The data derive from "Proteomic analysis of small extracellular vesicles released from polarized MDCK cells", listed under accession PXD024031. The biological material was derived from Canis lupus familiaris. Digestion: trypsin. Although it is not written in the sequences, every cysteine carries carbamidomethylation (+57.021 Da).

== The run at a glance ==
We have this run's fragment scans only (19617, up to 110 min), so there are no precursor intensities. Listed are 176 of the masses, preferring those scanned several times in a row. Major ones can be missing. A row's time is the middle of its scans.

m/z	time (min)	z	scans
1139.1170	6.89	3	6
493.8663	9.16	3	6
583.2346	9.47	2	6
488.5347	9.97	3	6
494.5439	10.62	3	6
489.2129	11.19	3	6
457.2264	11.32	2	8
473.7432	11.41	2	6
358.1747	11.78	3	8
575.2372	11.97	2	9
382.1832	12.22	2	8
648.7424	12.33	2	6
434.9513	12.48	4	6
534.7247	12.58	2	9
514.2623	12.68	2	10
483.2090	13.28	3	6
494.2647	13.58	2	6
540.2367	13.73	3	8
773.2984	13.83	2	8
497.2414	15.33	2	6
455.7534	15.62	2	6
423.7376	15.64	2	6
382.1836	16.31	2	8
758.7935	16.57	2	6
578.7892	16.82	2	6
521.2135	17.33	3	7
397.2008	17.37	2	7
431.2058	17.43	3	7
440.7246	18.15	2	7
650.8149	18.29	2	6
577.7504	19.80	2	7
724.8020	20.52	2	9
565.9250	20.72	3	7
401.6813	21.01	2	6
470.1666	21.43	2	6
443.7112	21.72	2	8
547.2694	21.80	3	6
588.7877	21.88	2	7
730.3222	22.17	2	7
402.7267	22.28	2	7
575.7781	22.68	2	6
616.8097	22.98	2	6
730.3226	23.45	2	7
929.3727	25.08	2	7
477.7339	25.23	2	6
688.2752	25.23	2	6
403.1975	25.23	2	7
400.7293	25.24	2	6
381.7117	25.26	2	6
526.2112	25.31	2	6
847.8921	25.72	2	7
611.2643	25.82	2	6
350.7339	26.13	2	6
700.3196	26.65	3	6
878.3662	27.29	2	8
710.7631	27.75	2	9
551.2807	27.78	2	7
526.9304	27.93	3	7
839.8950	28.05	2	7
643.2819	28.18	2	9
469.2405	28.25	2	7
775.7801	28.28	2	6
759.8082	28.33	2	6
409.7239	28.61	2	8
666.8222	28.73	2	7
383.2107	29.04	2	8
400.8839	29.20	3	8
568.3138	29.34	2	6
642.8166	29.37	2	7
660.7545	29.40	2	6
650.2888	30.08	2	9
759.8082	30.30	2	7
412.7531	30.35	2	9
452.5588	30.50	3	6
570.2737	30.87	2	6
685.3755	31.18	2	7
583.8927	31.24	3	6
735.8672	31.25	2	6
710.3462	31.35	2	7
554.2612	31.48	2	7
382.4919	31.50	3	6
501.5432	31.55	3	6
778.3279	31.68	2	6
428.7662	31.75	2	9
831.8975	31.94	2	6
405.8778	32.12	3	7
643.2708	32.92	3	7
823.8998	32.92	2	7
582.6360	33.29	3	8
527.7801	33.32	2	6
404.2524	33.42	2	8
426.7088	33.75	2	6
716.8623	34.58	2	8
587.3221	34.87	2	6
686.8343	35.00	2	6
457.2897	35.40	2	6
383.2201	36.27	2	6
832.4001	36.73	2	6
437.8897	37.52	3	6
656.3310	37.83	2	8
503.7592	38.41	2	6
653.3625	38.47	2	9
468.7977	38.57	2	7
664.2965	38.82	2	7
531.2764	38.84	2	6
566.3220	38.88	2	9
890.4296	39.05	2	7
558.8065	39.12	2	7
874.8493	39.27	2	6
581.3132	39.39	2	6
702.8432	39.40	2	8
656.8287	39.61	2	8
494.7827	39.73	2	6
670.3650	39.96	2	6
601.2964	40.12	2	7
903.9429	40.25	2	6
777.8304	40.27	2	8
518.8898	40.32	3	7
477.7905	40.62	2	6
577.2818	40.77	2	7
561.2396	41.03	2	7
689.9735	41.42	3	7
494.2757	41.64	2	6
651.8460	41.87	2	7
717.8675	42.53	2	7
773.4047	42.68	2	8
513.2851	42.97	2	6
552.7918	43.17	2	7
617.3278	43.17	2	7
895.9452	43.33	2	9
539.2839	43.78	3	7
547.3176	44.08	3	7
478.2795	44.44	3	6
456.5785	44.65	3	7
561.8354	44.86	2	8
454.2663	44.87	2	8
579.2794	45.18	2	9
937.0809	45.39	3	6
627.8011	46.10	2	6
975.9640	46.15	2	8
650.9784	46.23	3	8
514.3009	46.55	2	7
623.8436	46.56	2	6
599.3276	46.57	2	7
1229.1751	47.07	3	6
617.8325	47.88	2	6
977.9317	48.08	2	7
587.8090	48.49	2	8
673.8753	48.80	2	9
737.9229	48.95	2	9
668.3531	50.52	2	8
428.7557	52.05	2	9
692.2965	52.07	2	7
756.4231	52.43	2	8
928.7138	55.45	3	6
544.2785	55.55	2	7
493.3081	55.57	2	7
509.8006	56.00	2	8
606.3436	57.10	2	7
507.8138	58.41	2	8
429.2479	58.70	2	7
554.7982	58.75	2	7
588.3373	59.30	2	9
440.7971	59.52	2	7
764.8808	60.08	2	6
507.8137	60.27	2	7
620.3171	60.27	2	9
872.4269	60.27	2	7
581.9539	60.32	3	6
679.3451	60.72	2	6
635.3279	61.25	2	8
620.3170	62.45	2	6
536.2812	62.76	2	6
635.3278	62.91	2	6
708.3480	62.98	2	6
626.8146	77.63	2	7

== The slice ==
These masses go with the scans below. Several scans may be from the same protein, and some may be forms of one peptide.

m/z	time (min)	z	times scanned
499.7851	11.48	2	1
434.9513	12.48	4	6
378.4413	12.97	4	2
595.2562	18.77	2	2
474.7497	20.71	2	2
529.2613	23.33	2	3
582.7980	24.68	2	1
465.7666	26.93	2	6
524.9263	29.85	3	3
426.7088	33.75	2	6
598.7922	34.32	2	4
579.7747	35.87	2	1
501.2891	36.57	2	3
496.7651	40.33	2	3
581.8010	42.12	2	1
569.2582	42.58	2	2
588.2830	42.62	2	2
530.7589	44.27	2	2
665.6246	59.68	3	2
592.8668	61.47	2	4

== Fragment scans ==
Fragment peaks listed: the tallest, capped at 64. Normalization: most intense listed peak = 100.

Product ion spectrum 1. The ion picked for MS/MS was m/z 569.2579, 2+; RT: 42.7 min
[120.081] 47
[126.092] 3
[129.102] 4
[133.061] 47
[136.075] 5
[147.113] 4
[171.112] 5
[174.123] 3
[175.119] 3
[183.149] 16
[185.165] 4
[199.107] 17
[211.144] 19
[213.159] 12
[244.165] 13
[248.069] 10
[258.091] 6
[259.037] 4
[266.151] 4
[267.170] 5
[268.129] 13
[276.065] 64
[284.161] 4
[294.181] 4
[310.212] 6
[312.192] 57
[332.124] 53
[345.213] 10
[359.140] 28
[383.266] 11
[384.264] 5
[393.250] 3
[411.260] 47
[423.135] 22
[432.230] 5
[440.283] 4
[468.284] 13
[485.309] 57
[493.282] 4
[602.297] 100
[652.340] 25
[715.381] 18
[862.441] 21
Assigned peaks:
- y1, 147.113
- y2, 244.165
- y3, 345.213
- y5, 602.297
- y6, 715.381
- y7, 862.441
- b2, 276.065
- b3, 423.135
- y1-18, 129.102
- a2, 248.069
- int PCT, 359.140
- F immonium, 120.081
Ranked matches:
  DCFIPCTPK: 99%
Protein: C-1-tetrahydrofolate synthase, cytoplasmic (MTHFD1, A0A8C0QQP0)

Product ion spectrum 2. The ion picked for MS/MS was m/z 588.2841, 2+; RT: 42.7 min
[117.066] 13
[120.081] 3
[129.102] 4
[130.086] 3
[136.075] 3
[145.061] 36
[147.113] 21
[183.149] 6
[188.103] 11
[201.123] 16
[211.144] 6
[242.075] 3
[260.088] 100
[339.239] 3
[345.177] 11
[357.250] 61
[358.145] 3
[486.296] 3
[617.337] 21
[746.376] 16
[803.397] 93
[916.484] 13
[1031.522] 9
Assigned peaks:
- y1, 147.113
- y3, 357.250
- y4, 486.296
- y5, 617.337
- y6, 746.376
- y7, 803.397
- y8, 916.484
- b2, 145.061
- b3, 260.088
- y1-18, 129.102
- y1-17, 130.086
- y3-18, 339.239
- b3-18, 242.075
- a2, 117.066
- int PL-28, 183.149
- int PL, 211.144
- int MEP, 358.145
Ranked matches:
  SGDLGEMEPLK: 99%
Protein: Catenin delta 1 (CTNND1, A0A8C0MG83)

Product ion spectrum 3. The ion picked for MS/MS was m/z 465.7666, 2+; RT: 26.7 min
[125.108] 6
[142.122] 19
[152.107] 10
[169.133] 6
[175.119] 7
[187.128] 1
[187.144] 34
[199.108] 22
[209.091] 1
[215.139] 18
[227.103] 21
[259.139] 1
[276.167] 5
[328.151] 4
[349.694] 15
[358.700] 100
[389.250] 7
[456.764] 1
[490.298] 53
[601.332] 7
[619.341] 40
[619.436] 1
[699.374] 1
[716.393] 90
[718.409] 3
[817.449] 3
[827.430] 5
Assigned peaks: none
Ranked matches: unidentified

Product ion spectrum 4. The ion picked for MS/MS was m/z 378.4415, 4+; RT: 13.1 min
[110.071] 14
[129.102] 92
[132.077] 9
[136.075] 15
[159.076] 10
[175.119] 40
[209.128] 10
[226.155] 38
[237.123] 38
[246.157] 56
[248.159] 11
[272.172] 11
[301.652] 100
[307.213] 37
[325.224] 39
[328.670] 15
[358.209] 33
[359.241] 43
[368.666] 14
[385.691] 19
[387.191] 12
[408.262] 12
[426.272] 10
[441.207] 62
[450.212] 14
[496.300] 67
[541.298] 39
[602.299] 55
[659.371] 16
Assigned peaks:
- y1, 175.119
- y2, 246.157
- y3, 359.241
- y4, 496.300
- y5^2+, 328.670
- y6^2+, 385.691
- y7^2+, 450.212
- b2, 226.155
- b3, 325.224
- b4, 426.272
- b5, 541.298
- y7-18^2+, 441.207
- b2-17, 209.128
- b3-18, 307.213
- b4-18, 408.262
- int VTDA, 387.191
- H immonium, 110.071
Ranked matches:
  KPVTDAENCHLAR: 99%
Protein: Serotransferrin (TF, Q29443, Bos taurus), a common contaminant

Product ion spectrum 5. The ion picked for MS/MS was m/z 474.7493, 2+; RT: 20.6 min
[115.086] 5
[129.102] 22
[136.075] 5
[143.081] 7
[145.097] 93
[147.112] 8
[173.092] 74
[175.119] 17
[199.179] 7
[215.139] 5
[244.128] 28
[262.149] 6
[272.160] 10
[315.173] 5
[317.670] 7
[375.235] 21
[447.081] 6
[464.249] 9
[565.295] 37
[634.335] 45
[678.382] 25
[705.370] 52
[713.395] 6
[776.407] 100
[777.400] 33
Assigned peaks: none
Ranked matches: unknown

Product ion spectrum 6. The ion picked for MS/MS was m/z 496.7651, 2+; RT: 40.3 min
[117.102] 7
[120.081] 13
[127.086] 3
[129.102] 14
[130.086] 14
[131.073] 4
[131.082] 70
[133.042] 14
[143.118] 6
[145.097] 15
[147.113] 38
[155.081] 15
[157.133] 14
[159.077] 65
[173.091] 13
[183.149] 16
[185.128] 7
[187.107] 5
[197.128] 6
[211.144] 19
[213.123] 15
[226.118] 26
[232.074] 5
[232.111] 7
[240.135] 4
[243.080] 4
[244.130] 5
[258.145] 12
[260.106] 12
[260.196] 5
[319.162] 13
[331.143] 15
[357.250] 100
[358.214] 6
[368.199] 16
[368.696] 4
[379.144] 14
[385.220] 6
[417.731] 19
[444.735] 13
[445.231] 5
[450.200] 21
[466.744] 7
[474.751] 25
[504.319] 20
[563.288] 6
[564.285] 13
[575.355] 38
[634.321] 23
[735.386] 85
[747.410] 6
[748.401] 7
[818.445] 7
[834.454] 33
Assigned peaks:
- y1, 147.113
- y2, 260.196
- y3, 357.250
- y4, 504.319
- y5, 575.355
- y6, 735.386
- y6^2+, 368.199
- y7, 834.454
- y7^2+, 417.731
- b2, 159.077
- b3, 258.145
- y1-18, 129.102
- y1-17, 130.086
- y8-17^2+, 444.735
- b3-18, 240.135
- a2, 131.082
- int PI-28, 183.149
- int PI, 211.144
- int CA, 232.074
- int VC-28, 232.111
- int VC, 260.106
- int AVC, 331.143
- int FPI, 358.214
- int CAF, 379.144
- F immonium, 120.081
- C(cam) immonium, 133.042
Ranked matches:
  SAVCAFPIK: 99%
Protein: Hepatocyte growth factor receptor (MET, Q75ZY9)

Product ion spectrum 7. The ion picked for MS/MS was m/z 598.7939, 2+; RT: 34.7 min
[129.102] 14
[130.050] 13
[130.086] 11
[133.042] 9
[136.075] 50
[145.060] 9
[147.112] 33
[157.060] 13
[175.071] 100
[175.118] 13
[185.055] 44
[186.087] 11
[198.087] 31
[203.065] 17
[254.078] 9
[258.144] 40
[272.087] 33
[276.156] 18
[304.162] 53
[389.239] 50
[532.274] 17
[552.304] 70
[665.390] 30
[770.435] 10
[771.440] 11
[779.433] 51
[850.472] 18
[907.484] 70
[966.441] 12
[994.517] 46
Assigned peaks:
- y1, 147.112
- y2, 276.156
- y3, 389.239
- y4, 552.304
- y5, 665.390
- y6, 779.433
- y7, 850.472
- y8, 907.484
- y9, 994.517
- b2, 203.065
- y1-18, 129.102
- y1-17, 130.086
- y2-18, 258.144
- y10-18^2+, 532.274
- b2-18, 185.055
- b3-18, 272.087
- a2, 175.071
- int SG, 145.060
- int AN, 186.087
- Y immonium, 136.075
Ranked matches:
  DSSGANIYLEK: 99%
Protein: Meteorin-like protein (METRNL, A0A8C0P1X0)

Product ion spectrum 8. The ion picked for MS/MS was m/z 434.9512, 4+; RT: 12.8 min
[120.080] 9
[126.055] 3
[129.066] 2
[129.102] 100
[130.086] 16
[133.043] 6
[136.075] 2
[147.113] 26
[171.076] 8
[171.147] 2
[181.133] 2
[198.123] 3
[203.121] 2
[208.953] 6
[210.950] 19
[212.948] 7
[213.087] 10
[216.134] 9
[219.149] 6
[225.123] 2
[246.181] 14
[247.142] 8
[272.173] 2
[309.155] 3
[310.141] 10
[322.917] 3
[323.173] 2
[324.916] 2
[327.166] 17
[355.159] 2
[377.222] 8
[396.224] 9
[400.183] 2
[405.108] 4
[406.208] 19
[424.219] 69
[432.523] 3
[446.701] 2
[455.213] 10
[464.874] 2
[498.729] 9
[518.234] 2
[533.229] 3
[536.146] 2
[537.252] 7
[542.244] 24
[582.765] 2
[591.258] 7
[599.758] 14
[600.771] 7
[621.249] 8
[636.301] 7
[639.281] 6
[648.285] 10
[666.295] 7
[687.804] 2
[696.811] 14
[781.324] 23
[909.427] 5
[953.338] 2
Assigned peaks:
- y1, 147.113
- y2, 246.181
- y3, 377.222
- y4, 537.252
- y5, 666.295
- y6, 781.324
- y7^2+, 455.213
- y8^2+, 498.729
- y9^2+, 542.244
- y10^2+, 599.758
- y11^2+, 648.285
- y11^3+, 432.523
- y12^2+, 696.811
- y12^3+, 464.874
- b11^2+, 600.771
- y1-18, 129.102
- y1-17, 130.086
- y7-17^2+, 446.701
- y11-18^2+, 639.281
- y12-18^2+, 687.804
- b3-18, 327.166
- b4-18, 424.219
- b6-18, 636.301
- int SK-18, 198.123
- int PD, 213.087
- int SK, 216.134
- int PPD, 310.141
- int DEC, 405.108
- int DECM, 536.146
- C(cam) immonium, 133.043
Ranked matches:
  ESKPPDSSKDECMVK: 99%
Protein: Serotransferrin (TF, Q29443, Bos taurus), a common contaminant

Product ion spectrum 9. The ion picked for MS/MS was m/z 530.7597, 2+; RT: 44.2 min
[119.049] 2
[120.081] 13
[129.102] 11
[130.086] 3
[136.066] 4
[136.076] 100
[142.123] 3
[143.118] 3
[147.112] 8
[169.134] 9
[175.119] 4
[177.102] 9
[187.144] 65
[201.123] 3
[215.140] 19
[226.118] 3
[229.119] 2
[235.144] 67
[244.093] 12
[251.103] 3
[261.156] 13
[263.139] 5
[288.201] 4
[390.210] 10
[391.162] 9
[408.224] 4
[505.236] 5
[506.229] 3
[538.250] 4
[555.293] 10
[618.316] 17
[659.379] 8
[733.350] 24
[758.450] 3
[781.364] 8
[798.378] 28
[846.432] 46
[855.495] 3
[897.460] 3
Assigned peaks:
- y1, 147.112
- y2, 261.156
- y3, 408.224
- y4, 555.293
- y6, 798.378
- b2, 263.139
- b4, 506.229
- y1-18, 129.102
- y1-17, 130.086
- a2, 235.144
- int NE, 244.093
- int NEF, 391.162
- F immonium, 120.081
- Y immonium, 136.076
Ranked matches:
  YVNEFFNK: 99%
Protein: Hepatocyte growth factor receptor (MET, Q75ZY9)
Probable co-eluting peptide: TLLDLDNTR, charge 2, m/z 530.79; its peaks: y1 175.119, b2 215.140, y3 390.210, y4 505.236, y6 733.350, y7 846.432

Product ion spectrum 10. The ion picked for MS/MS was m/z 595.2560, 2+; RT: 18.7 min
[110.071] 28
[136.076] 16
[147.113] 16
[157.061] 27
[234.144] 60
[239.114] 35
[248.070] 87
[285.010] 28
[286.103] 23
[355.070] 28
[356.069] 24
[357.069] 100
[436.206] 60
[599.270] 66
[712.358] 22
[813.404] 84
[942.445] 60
Assigned peaks:
- y1, 147.113
- y2, 234.144
- y4, 436.206
- y5, 599.270
- y6, 712.358
- y7, 813.404
- y8, 942.445
- b2, 248.070
- Y immonium, 136.076
Ranked matches:
  SCETIYSDSK: 99%
Protein: Hepatocyte growth factor receptor (MET, Q75ZY9)

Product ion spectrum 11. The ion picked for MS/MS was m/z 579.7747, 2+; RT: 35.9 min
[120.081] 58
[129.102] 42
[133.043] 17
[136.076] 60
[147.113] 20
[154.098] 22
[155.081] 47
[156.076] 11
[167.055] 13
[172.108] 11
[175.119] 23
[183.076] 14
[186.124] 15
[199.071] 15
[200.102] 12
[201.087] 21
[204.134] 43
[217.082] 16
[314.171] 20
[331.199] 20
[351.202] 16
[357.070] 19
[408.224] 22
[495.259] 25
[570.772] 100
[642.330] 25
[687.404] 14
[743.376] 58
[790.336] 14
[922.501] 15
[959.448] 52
Assigned peaks:
- y1, 147.113
- y2, 204.134
- y3, 351.202
- y4, 408.224
- y5, 495.259
- y6, 642.330
- y7, 743.376
- y9, 959.448
- b2, 200.102
- y1-18, 129.102
- y2-18, 186.124
- b2-17, 183.076
- b8-18, 790.336
- a2, 172.108
- precursor-18^2+, 570.772
- int SE-18, 199.071
- int SE, 217.082
- F immonium, 120.081
Ranked matches:
  QASETFSGFGK: 99%
Protein: Adiposis regulatory factor (ADIRF, A0A8C0R9M3)

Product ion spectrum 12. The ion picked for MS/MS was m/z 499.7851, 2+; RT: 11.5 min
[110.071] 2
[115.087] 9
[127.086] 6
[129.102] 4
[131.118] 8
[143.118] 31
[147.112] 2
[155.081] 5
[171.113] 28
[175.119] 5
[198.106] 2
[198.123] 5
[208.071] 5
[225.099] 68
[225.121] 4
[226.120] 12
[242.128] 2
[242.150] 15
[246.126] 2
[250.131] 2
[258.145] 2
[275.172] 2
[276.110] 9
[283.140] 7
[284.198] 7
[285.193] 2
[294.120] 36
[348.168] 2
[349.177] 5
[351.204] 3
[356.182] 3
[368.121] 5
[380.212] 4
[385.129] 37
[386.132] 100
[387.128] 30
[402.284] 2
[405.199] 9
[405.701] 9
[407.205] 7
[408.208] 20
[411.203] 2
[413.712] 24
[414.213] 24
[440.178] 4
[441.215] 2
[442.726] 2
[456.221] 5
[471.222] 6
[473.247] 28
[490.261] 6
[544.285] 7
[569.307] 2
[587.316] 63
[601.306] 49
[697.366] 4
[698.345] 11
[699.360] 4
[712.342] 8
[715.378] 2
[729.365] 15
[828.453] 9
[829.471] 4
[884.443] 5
Assigned peaks:
- y1, 147.112
- y2, 275.172
- y4, 490.261
- y5, 587.316
- y6, 715.378
- y7, 828.453
- b2, 171.113
- b3, 284.198
- y1-18, 129.102
- y2-17, 258.145
- y5-18, 569.307
- y6-18, 697.366
- y6-17, 698.345
- a2, 143.118
Ranked matches:
  AVLQPSQQK: 99%
Protein: Nck-associated protein 1 (A0A8C0TJV3)

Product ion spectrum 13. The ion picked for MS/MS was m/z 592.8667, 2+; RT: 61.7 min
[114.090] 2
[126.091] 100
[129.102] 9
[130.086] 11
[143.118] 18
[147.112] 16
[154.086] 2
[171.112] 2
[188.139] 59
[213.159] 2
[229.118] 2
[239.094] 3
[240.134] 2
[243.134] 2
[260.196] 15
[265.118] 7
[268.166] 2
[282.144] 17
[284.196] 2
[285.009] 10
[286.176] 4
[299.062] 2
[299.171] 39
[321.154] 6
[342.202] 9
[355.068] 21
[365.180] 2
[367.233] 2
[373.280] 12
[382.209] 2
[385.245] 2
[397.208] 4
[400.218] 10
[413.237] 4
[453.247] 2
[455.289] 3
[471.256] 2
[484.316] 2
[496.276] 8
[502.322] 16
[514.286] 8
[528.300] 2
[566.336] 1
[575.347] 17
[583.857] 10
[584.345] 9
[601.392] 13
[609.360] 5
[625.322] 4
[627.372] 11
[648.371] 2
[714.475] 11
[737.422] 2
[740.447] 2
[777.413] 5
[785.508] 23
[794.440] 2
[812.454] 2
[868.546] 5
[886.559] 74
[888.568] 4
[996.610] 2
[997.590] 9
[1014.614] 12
Assigned peaks:
- y1, 147.112
- y2, 260.196
- y3, 373.280
- y4, 502.322
- y7, 785.508
- y8, 886.559
- b3, 299.171
- b4, 400.218
- b8, 812.454
- y1-18, 129.102
- y1-17, 130.086
- y4-18, 484.316
- y8-18, 868.546
- b3-17, 282.144
- b4-18, 382.209
- b8-18, 794.440
- precursor-18^2+, 583.857
- precursor-17^2+, 584.345
- int ALT-18, 268.166
- int VAL, 284.196
- int ALT, 286.176
- int ALTV, 385.245
- int VALE, 413.237
Ranked matches:
  NALTVALEILK: 75%
  NALTAVLEILK: 20%
Protein: PWWP domain containing 3B (A0A8C0MRA1), if the peptide is right

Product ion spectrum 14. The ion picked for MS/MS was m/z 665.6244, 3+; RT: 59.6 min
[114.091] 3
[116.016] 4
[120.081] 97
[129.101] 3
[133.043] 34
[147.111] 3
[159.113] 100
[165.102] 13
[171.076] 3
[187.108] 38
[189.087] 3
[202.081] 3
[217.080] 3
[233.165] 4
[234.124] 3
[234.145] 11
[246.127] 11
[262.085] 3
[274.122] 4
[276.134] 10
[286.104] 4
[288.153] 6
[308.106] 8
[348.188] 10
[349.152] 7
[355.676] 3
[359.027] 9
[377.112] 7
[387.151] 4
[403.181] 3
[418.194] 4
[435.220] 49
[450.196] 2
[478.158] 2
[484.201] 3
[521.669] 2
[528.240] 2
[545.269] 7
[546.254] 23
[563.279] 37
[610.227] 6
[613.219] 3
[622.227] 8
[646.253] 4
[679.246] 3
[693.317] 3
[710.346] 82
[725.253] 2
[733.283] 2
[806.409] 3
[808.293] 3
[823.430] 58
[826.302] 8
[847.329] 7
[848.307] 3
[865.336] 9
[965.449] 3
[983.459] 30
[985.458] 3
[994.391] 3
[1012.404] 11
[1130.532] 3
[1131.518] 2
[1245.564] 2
Assigned peaks:
- y1, 147.111
- y2, 234.145
- y3, 348.188
- y4, 435.220
- y5, 563.279
- y6, 710.346
- y6^2+, 355.676
- y7, 823.430
- y8, 983.459
- y9, 1130.532
- b2, 187.108
- b3, 288.153
- b4, 403.181
- b8, 865.336
- b9, 1012.404
- y1-18, 129.101
- y4-17, 418.194
- y5-18, 545.269
- y5-17, 546.254
- y6-17, 693.317
- y7-17, 806.409
- y8-18, 965.449
- b6-18, 646.253
- b7-18, 733.283
- b8-18, 847.329
- b8-17, 848.307
- b9-18, 994.391
- a2, 159.113
- int TS-18, 171.076
- int TS, 189.087
- int SN, 202.081
- int TD, 217.080
- int CL-28, 246.127
- int CT, 262.085
- int CL, 274.122
- int FQ, 276.134
- int FC, 308.106
- int SNF, 349.152
- int TDC, 377.112
- int TSNF, 450.196
- int TDCT, 478.158
- F immonium, 120.081
- C(cam) immonium, 133.043
Ranked matches:
  SVTDCTSNFCLFQSNSK: 99%
Protein: Serotransferrin (TF, Q29443, Bos taurus), a common contaminant

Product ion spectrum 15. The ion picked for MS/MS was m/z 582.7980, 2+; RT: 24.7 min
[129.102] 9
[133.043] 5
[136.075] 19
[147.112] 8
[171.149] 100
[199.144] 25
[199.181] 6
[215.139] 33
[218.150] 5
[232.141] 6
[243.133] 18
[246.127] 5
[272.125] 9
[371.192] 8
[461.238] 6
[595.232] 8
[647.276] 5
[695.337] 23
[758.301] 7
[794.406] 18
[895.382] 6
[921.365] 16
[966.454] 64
Assigned peaks:
- y1, 147.112
- y2, 218.150
- y4, 461.238
- y6, 695.337
- y7, 794.406
- y9, 966.454
- b2, 199.144
- b4, 371.192
- y1-18, 129.102
- a2, 171.149
- int VGD, 272.125
- Y immonium, 136.075
Ranked matches:
  VVGDVAYNEAK: 99%
Protein: C-1-tetrahydrofolate synthase, cytoplasmic (MTHFD1, A0A8C0QQP0)

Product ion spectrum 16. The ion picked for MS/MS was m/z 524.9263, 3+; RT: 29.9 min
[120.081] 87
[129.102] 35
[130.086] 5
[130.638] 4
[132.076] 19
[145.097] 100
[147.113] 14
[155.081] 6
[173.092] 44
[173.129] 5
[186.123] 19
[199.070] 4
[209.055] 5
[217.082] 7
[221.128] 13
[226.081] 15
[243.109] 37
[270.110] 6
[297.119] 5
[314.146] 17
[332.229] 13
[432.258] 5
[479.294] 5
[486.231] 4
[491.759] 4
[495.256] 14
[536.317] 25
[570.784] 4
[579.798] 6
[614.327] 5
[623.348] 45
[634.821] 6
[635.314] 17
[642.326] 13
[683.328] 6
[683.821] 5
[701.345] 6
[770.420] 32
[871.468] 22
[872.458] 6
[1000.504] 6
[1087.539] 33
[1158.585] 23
Assigned peaks:
- y1, 147.113
- y3, 332.229
- y4, 479.294
- y5, 536.317
- y6, 623.348
- y7, 770.420
- y8, 871.468
- y9, 1000.504
- y10, 1087.539
- y11, 1158.585
- y11^2+, 579.798
- b2, 173.092
- b5, 486.231
- y1-18, 129.102
- y1-17, 130.086
- y9-18^2+, 491.759
- y11-18^2+, 570.784
- y12-18^2+, 634.821
- y12-17^2+, 635.314
- b2-18, 155.081
- b3-17, 270.110
- a2, 145.097
- int GK, 186.123
- int SE-18, 199.070
- int SE, 217.082
- int NQ, 243.109
- int ANQ, 314.146
- F immonium, 120.081
Ranked matches:
  TANQASETFSGFGKK: 99%
Protein: Adiposis regulatory factor (ADIRF, A0A8C0R9M3)

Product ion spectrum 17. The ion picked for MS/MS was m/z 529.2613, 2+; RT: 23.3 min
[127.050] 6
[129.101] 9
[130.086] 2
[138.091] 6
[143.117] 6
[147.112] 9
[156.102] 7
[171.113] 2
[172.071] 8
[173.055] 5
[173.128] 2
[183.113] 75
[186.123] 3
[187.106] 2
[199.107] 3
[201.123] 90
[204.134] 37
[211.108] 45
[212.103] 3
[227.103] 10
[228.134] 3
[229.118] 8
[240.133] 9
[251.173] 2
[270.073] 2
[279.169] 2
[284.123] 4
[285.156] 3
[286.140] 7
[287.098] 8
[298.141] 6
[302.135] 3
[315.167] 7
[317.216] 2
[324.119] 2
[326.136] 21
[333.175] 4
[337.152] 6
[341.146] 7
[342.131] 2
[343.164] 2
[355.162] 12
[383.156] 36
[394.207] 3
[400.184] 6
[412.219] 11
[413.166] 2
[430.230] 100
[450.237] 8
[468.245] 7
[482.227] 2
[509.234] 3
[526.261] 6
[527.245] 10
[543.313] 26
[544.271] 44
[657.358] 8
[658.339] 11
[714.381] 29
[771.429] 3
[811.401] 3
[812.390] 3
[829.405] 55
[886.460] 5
Assigned peaks:
- y1, 147.112
- y3, 317.216
- y5, 543.313
- y6, 658.339
- y7, 771.429
- y8, 886.460
- b2, 172.071
- b3, 287.098
- b4, 400.184
- y1-18, 129.101
- y1-17, 130.086
- b3-17, 270.073
- b4-17, 383.156
Ranked matches:
  GNDIDPEAVK: 90%
Protein: Hepatocyte growth factor receptor (MET, Q75ZY9)

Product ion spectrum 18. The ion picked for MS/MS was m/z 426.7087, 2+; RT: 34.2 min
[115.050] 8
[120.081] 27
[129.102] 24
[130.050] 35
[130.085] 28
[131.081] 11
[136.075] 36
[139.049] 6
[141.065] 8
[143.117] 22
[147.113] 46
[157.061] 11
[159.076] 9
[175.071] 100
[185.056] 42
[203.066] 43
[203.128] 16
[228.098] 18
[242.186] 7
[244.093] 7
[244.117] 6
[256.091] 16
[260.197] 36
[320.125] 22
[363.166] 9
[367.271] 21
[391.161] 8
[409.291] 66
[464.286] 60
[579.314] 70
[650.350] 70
Assigned peaks:
- y1, 147.113
- y2, 260.197
- y4, 464.286
- y5, 579.314
- y6, 650.350
- b2, 203.066
- y1-18, 129.102
- y1-17, 130.085
- y2-18, 242.186
- b2-18, 185.056
- b3-18, 256.091
- a2, 175.071
- int SA-28, 131.081
- int SA-18, 141.065
- int SA, 159.076
- int ADG, 244.093
- int DGF, 320.125
- int ADGF, 391.161
- F immonium, 120.081
Ranked matches:
  DSADGFLK: 99%
Protein: Serotransferrin (TF, Q29443, Bos taurus), a common contaminant

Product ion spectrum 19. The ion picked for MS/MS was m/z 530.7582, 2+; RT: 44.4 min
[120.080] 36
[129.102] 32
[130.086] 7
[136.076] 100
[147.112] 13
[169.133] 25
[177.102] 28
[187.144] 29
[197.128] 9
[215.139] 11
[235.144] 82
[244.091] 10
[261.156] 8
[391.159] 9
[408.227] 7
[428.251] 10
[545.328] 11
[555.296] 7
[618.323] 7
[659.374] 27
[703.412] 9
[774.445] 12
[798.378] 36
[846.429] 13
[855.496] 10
Same precursor as scan 9 and at about the same time. Recurring here: that scan's y1, y2, y3, y4 and y6.
Assigned peaks:
- y1, 147.112
- y2, 261.156
- y3, 408.227
- y4, 555.296
- y6, 798.378
- y1-18, 129.102
- y1-17, 130.086
- a2, 235.144
- int NE, 244.091
- int NEF, 391.159
- F immonium, 120.080
- Y immonium, 136.076
Ranked matches:
  YVNEFFNK: 99%
Protein: Hepatocyte growth factor receptor (MET, Q75ZY9)

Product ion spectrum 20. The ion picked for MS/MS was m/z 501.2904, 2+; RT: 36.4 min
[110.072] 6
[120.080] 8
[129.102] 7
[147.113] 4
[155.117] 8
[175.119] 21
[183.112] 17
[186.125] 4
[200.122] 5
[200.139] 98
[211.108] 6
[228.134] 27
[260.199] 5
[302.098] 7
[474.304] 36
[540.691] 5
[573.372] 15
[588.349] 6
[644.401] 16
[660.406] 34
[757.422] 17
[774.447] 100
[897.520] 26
Assigned peaks:
- y1, 175.119
- y4, 474.304
- y5, 573.372
- y6, 660.406
- y7, 774.447
- b2, 228.134
- y7-17, 757.422
- b2-17, 211.108
- a2, 200.139
Ranked matches:
  NLNSVSVLR: 99%
Protein: Hepatocyte growth factor receptor (MET, Q75ZY9)

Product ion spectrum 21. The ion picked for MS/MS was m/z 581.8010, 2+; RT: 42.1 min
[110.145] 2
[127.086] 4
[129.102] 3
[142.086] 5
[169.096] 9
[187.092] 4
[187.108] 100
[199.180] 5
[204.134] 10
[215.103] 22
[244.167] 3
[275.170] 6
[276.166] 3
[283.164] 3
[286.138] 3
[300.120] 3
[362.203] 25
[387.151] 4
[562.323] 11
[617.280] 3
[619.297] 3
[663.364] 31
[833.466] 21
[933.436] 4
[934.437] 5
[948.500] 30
Assigned peaks:
- y2, 204.134
- y3, 275.170
- y4, 362.203
- y6, 562.323
- y7, 663.364
- y9, 833.466
- y10, 948.500
- b2, 215.103
- b4, 387.151
- y1-18, 129.102
- a2, 187.108
- int DGL, 286.138
Ranked matches:
  DVDGLTSISAGK: 99%
Protein: C-1-tetrahydrofolate synthase, cytoplasmic (MTHFD1, A0A8C0QQP0)

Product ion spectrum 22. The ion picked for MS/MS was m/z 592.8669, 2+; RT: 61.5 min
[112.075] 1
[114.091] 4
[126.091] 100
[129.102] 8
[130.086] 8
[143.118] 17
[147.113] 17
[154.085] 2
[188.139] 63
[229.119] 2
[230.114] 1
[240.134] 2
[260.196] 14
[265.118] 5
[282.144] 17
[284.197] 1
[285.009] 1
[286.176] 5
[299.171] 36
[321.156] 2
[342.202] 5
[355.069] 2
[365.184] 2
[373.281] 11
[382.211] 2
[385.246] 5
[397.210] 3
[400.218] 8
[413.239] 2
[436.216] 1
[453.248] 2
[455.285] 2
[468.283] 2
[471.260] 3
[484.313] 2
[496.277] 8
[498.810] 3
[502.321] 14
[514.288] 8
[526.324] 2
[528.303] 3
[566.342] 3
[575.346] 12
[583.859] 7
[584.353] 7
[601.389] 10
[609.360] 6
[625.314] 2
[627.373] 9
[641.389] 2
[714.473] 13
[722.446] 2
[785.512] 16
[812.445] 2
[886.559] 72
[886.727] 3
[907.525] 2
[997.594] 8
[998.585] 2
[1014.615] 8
Assigned peaks:
- y1, 147.113
- y2, 260.196
- y3, 373.281
- y4, 502.321
- y7, 785.512
- y8, 886.559
- b3, 299.171
- b4, 400.218
- b8, 812.445
- y1-18, 129.102
- y1-17, 130.086
- y4-18, 484.313
- b3-17, 282.144
- b4-18, 382.211
- b9-18, 907.525
- precursor-18^2+, 583.859
- precursor-17^2+, 584.353
- int VAL, 284.197
- int ALT, 286.176
- int ALTV, 385.246
- int VALE, 413.239
Ranked matches:
  NALTVALEILK: 70%
  NALTAVLEILK: 25%
Protein: PWWP domain containing 3B (A0A8C0MRA1), if the peptide is right

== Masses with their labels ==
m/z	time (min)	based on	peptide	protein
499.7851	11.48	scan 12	AVLQPSQQK	Nck-associated protein 1 (A0A8C0TJV3)
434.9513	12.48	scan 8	ESKPPDSSKDECMVK	TF of Bos taurus, a contaminant
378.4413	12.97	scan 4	KPVTDAENCHLAR	TF of Bos taurus, a contaminant
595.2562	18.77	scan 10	SCETIYSDSK	MET
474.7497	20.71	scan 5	unknown	-
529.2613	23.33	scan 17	GNDIDPEAVK	MET
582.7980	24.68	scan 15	VVGDVAYNEAK	MTHFD1
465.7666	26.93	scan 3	unknown	-
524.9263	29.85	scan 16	TANQASETFSGFGKK	ADIRF
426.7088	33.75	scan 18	DSADGFLK	TF of Bos taurus, a contaminant
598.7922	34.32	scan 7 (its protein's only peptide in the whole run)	DSSGANIYLEK	METRNL (rests on one peptide)
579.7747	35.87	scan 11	QASETFSGFGK	ADIRF
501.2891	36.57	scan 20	NLNSVSVLR	MET
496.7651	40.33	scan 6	SAVCAFPIK	MET
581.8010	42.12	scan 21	DVDGLTSISAGK	MTHFD1
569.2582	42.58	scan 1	DCFIPCTPK	MTHFD1
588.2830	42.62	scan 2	SGDLGEMEPLK	CTNND1
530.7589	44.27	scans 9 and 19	YVNEFFNK	MET
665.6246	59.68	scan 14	SVTDCTSNFCLFQSNSK	TF of Bos taurus, a contaminant
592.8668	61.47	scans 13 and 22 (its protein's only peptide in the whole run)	NALTVALEILK (uncertain)	PWWP domain containing 3B (A0A8C0MRA1), if the peptide is right (rests on one peptide)

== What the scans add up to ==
- Scans 1, 15 and 21: 3 peptides of C-1-tetrahydrofolate synthase, cytoplasmic (MTHFD1, A0A8C0QQP0). These scans cover residues 123-134, 142-150 and 252-262 of its 935 residues.
- Scans 4, 8, 14 and 18: 4 peptides of Serotransferrin (TF, Q29443, Bos taurus), a common contaminant. These scans cover residues 320-327, 351-365, 595-607 and 637-653 of its 704 residues.
- Scans 6, 9, 10, 17, 19 and 20: 5 peptides of Hepatocyte growth factor receptor (MET, Q75ZY9). These scans cover residues 361-377, 767-775, 863-872 and 882-891 of its 1382 residues.
- Scans 11 and 16: 2 peptides of Adiposis regulatory factor (ADIRF, A0A8C0R9M3). These scans cover residues 57-71 of its 76 residues.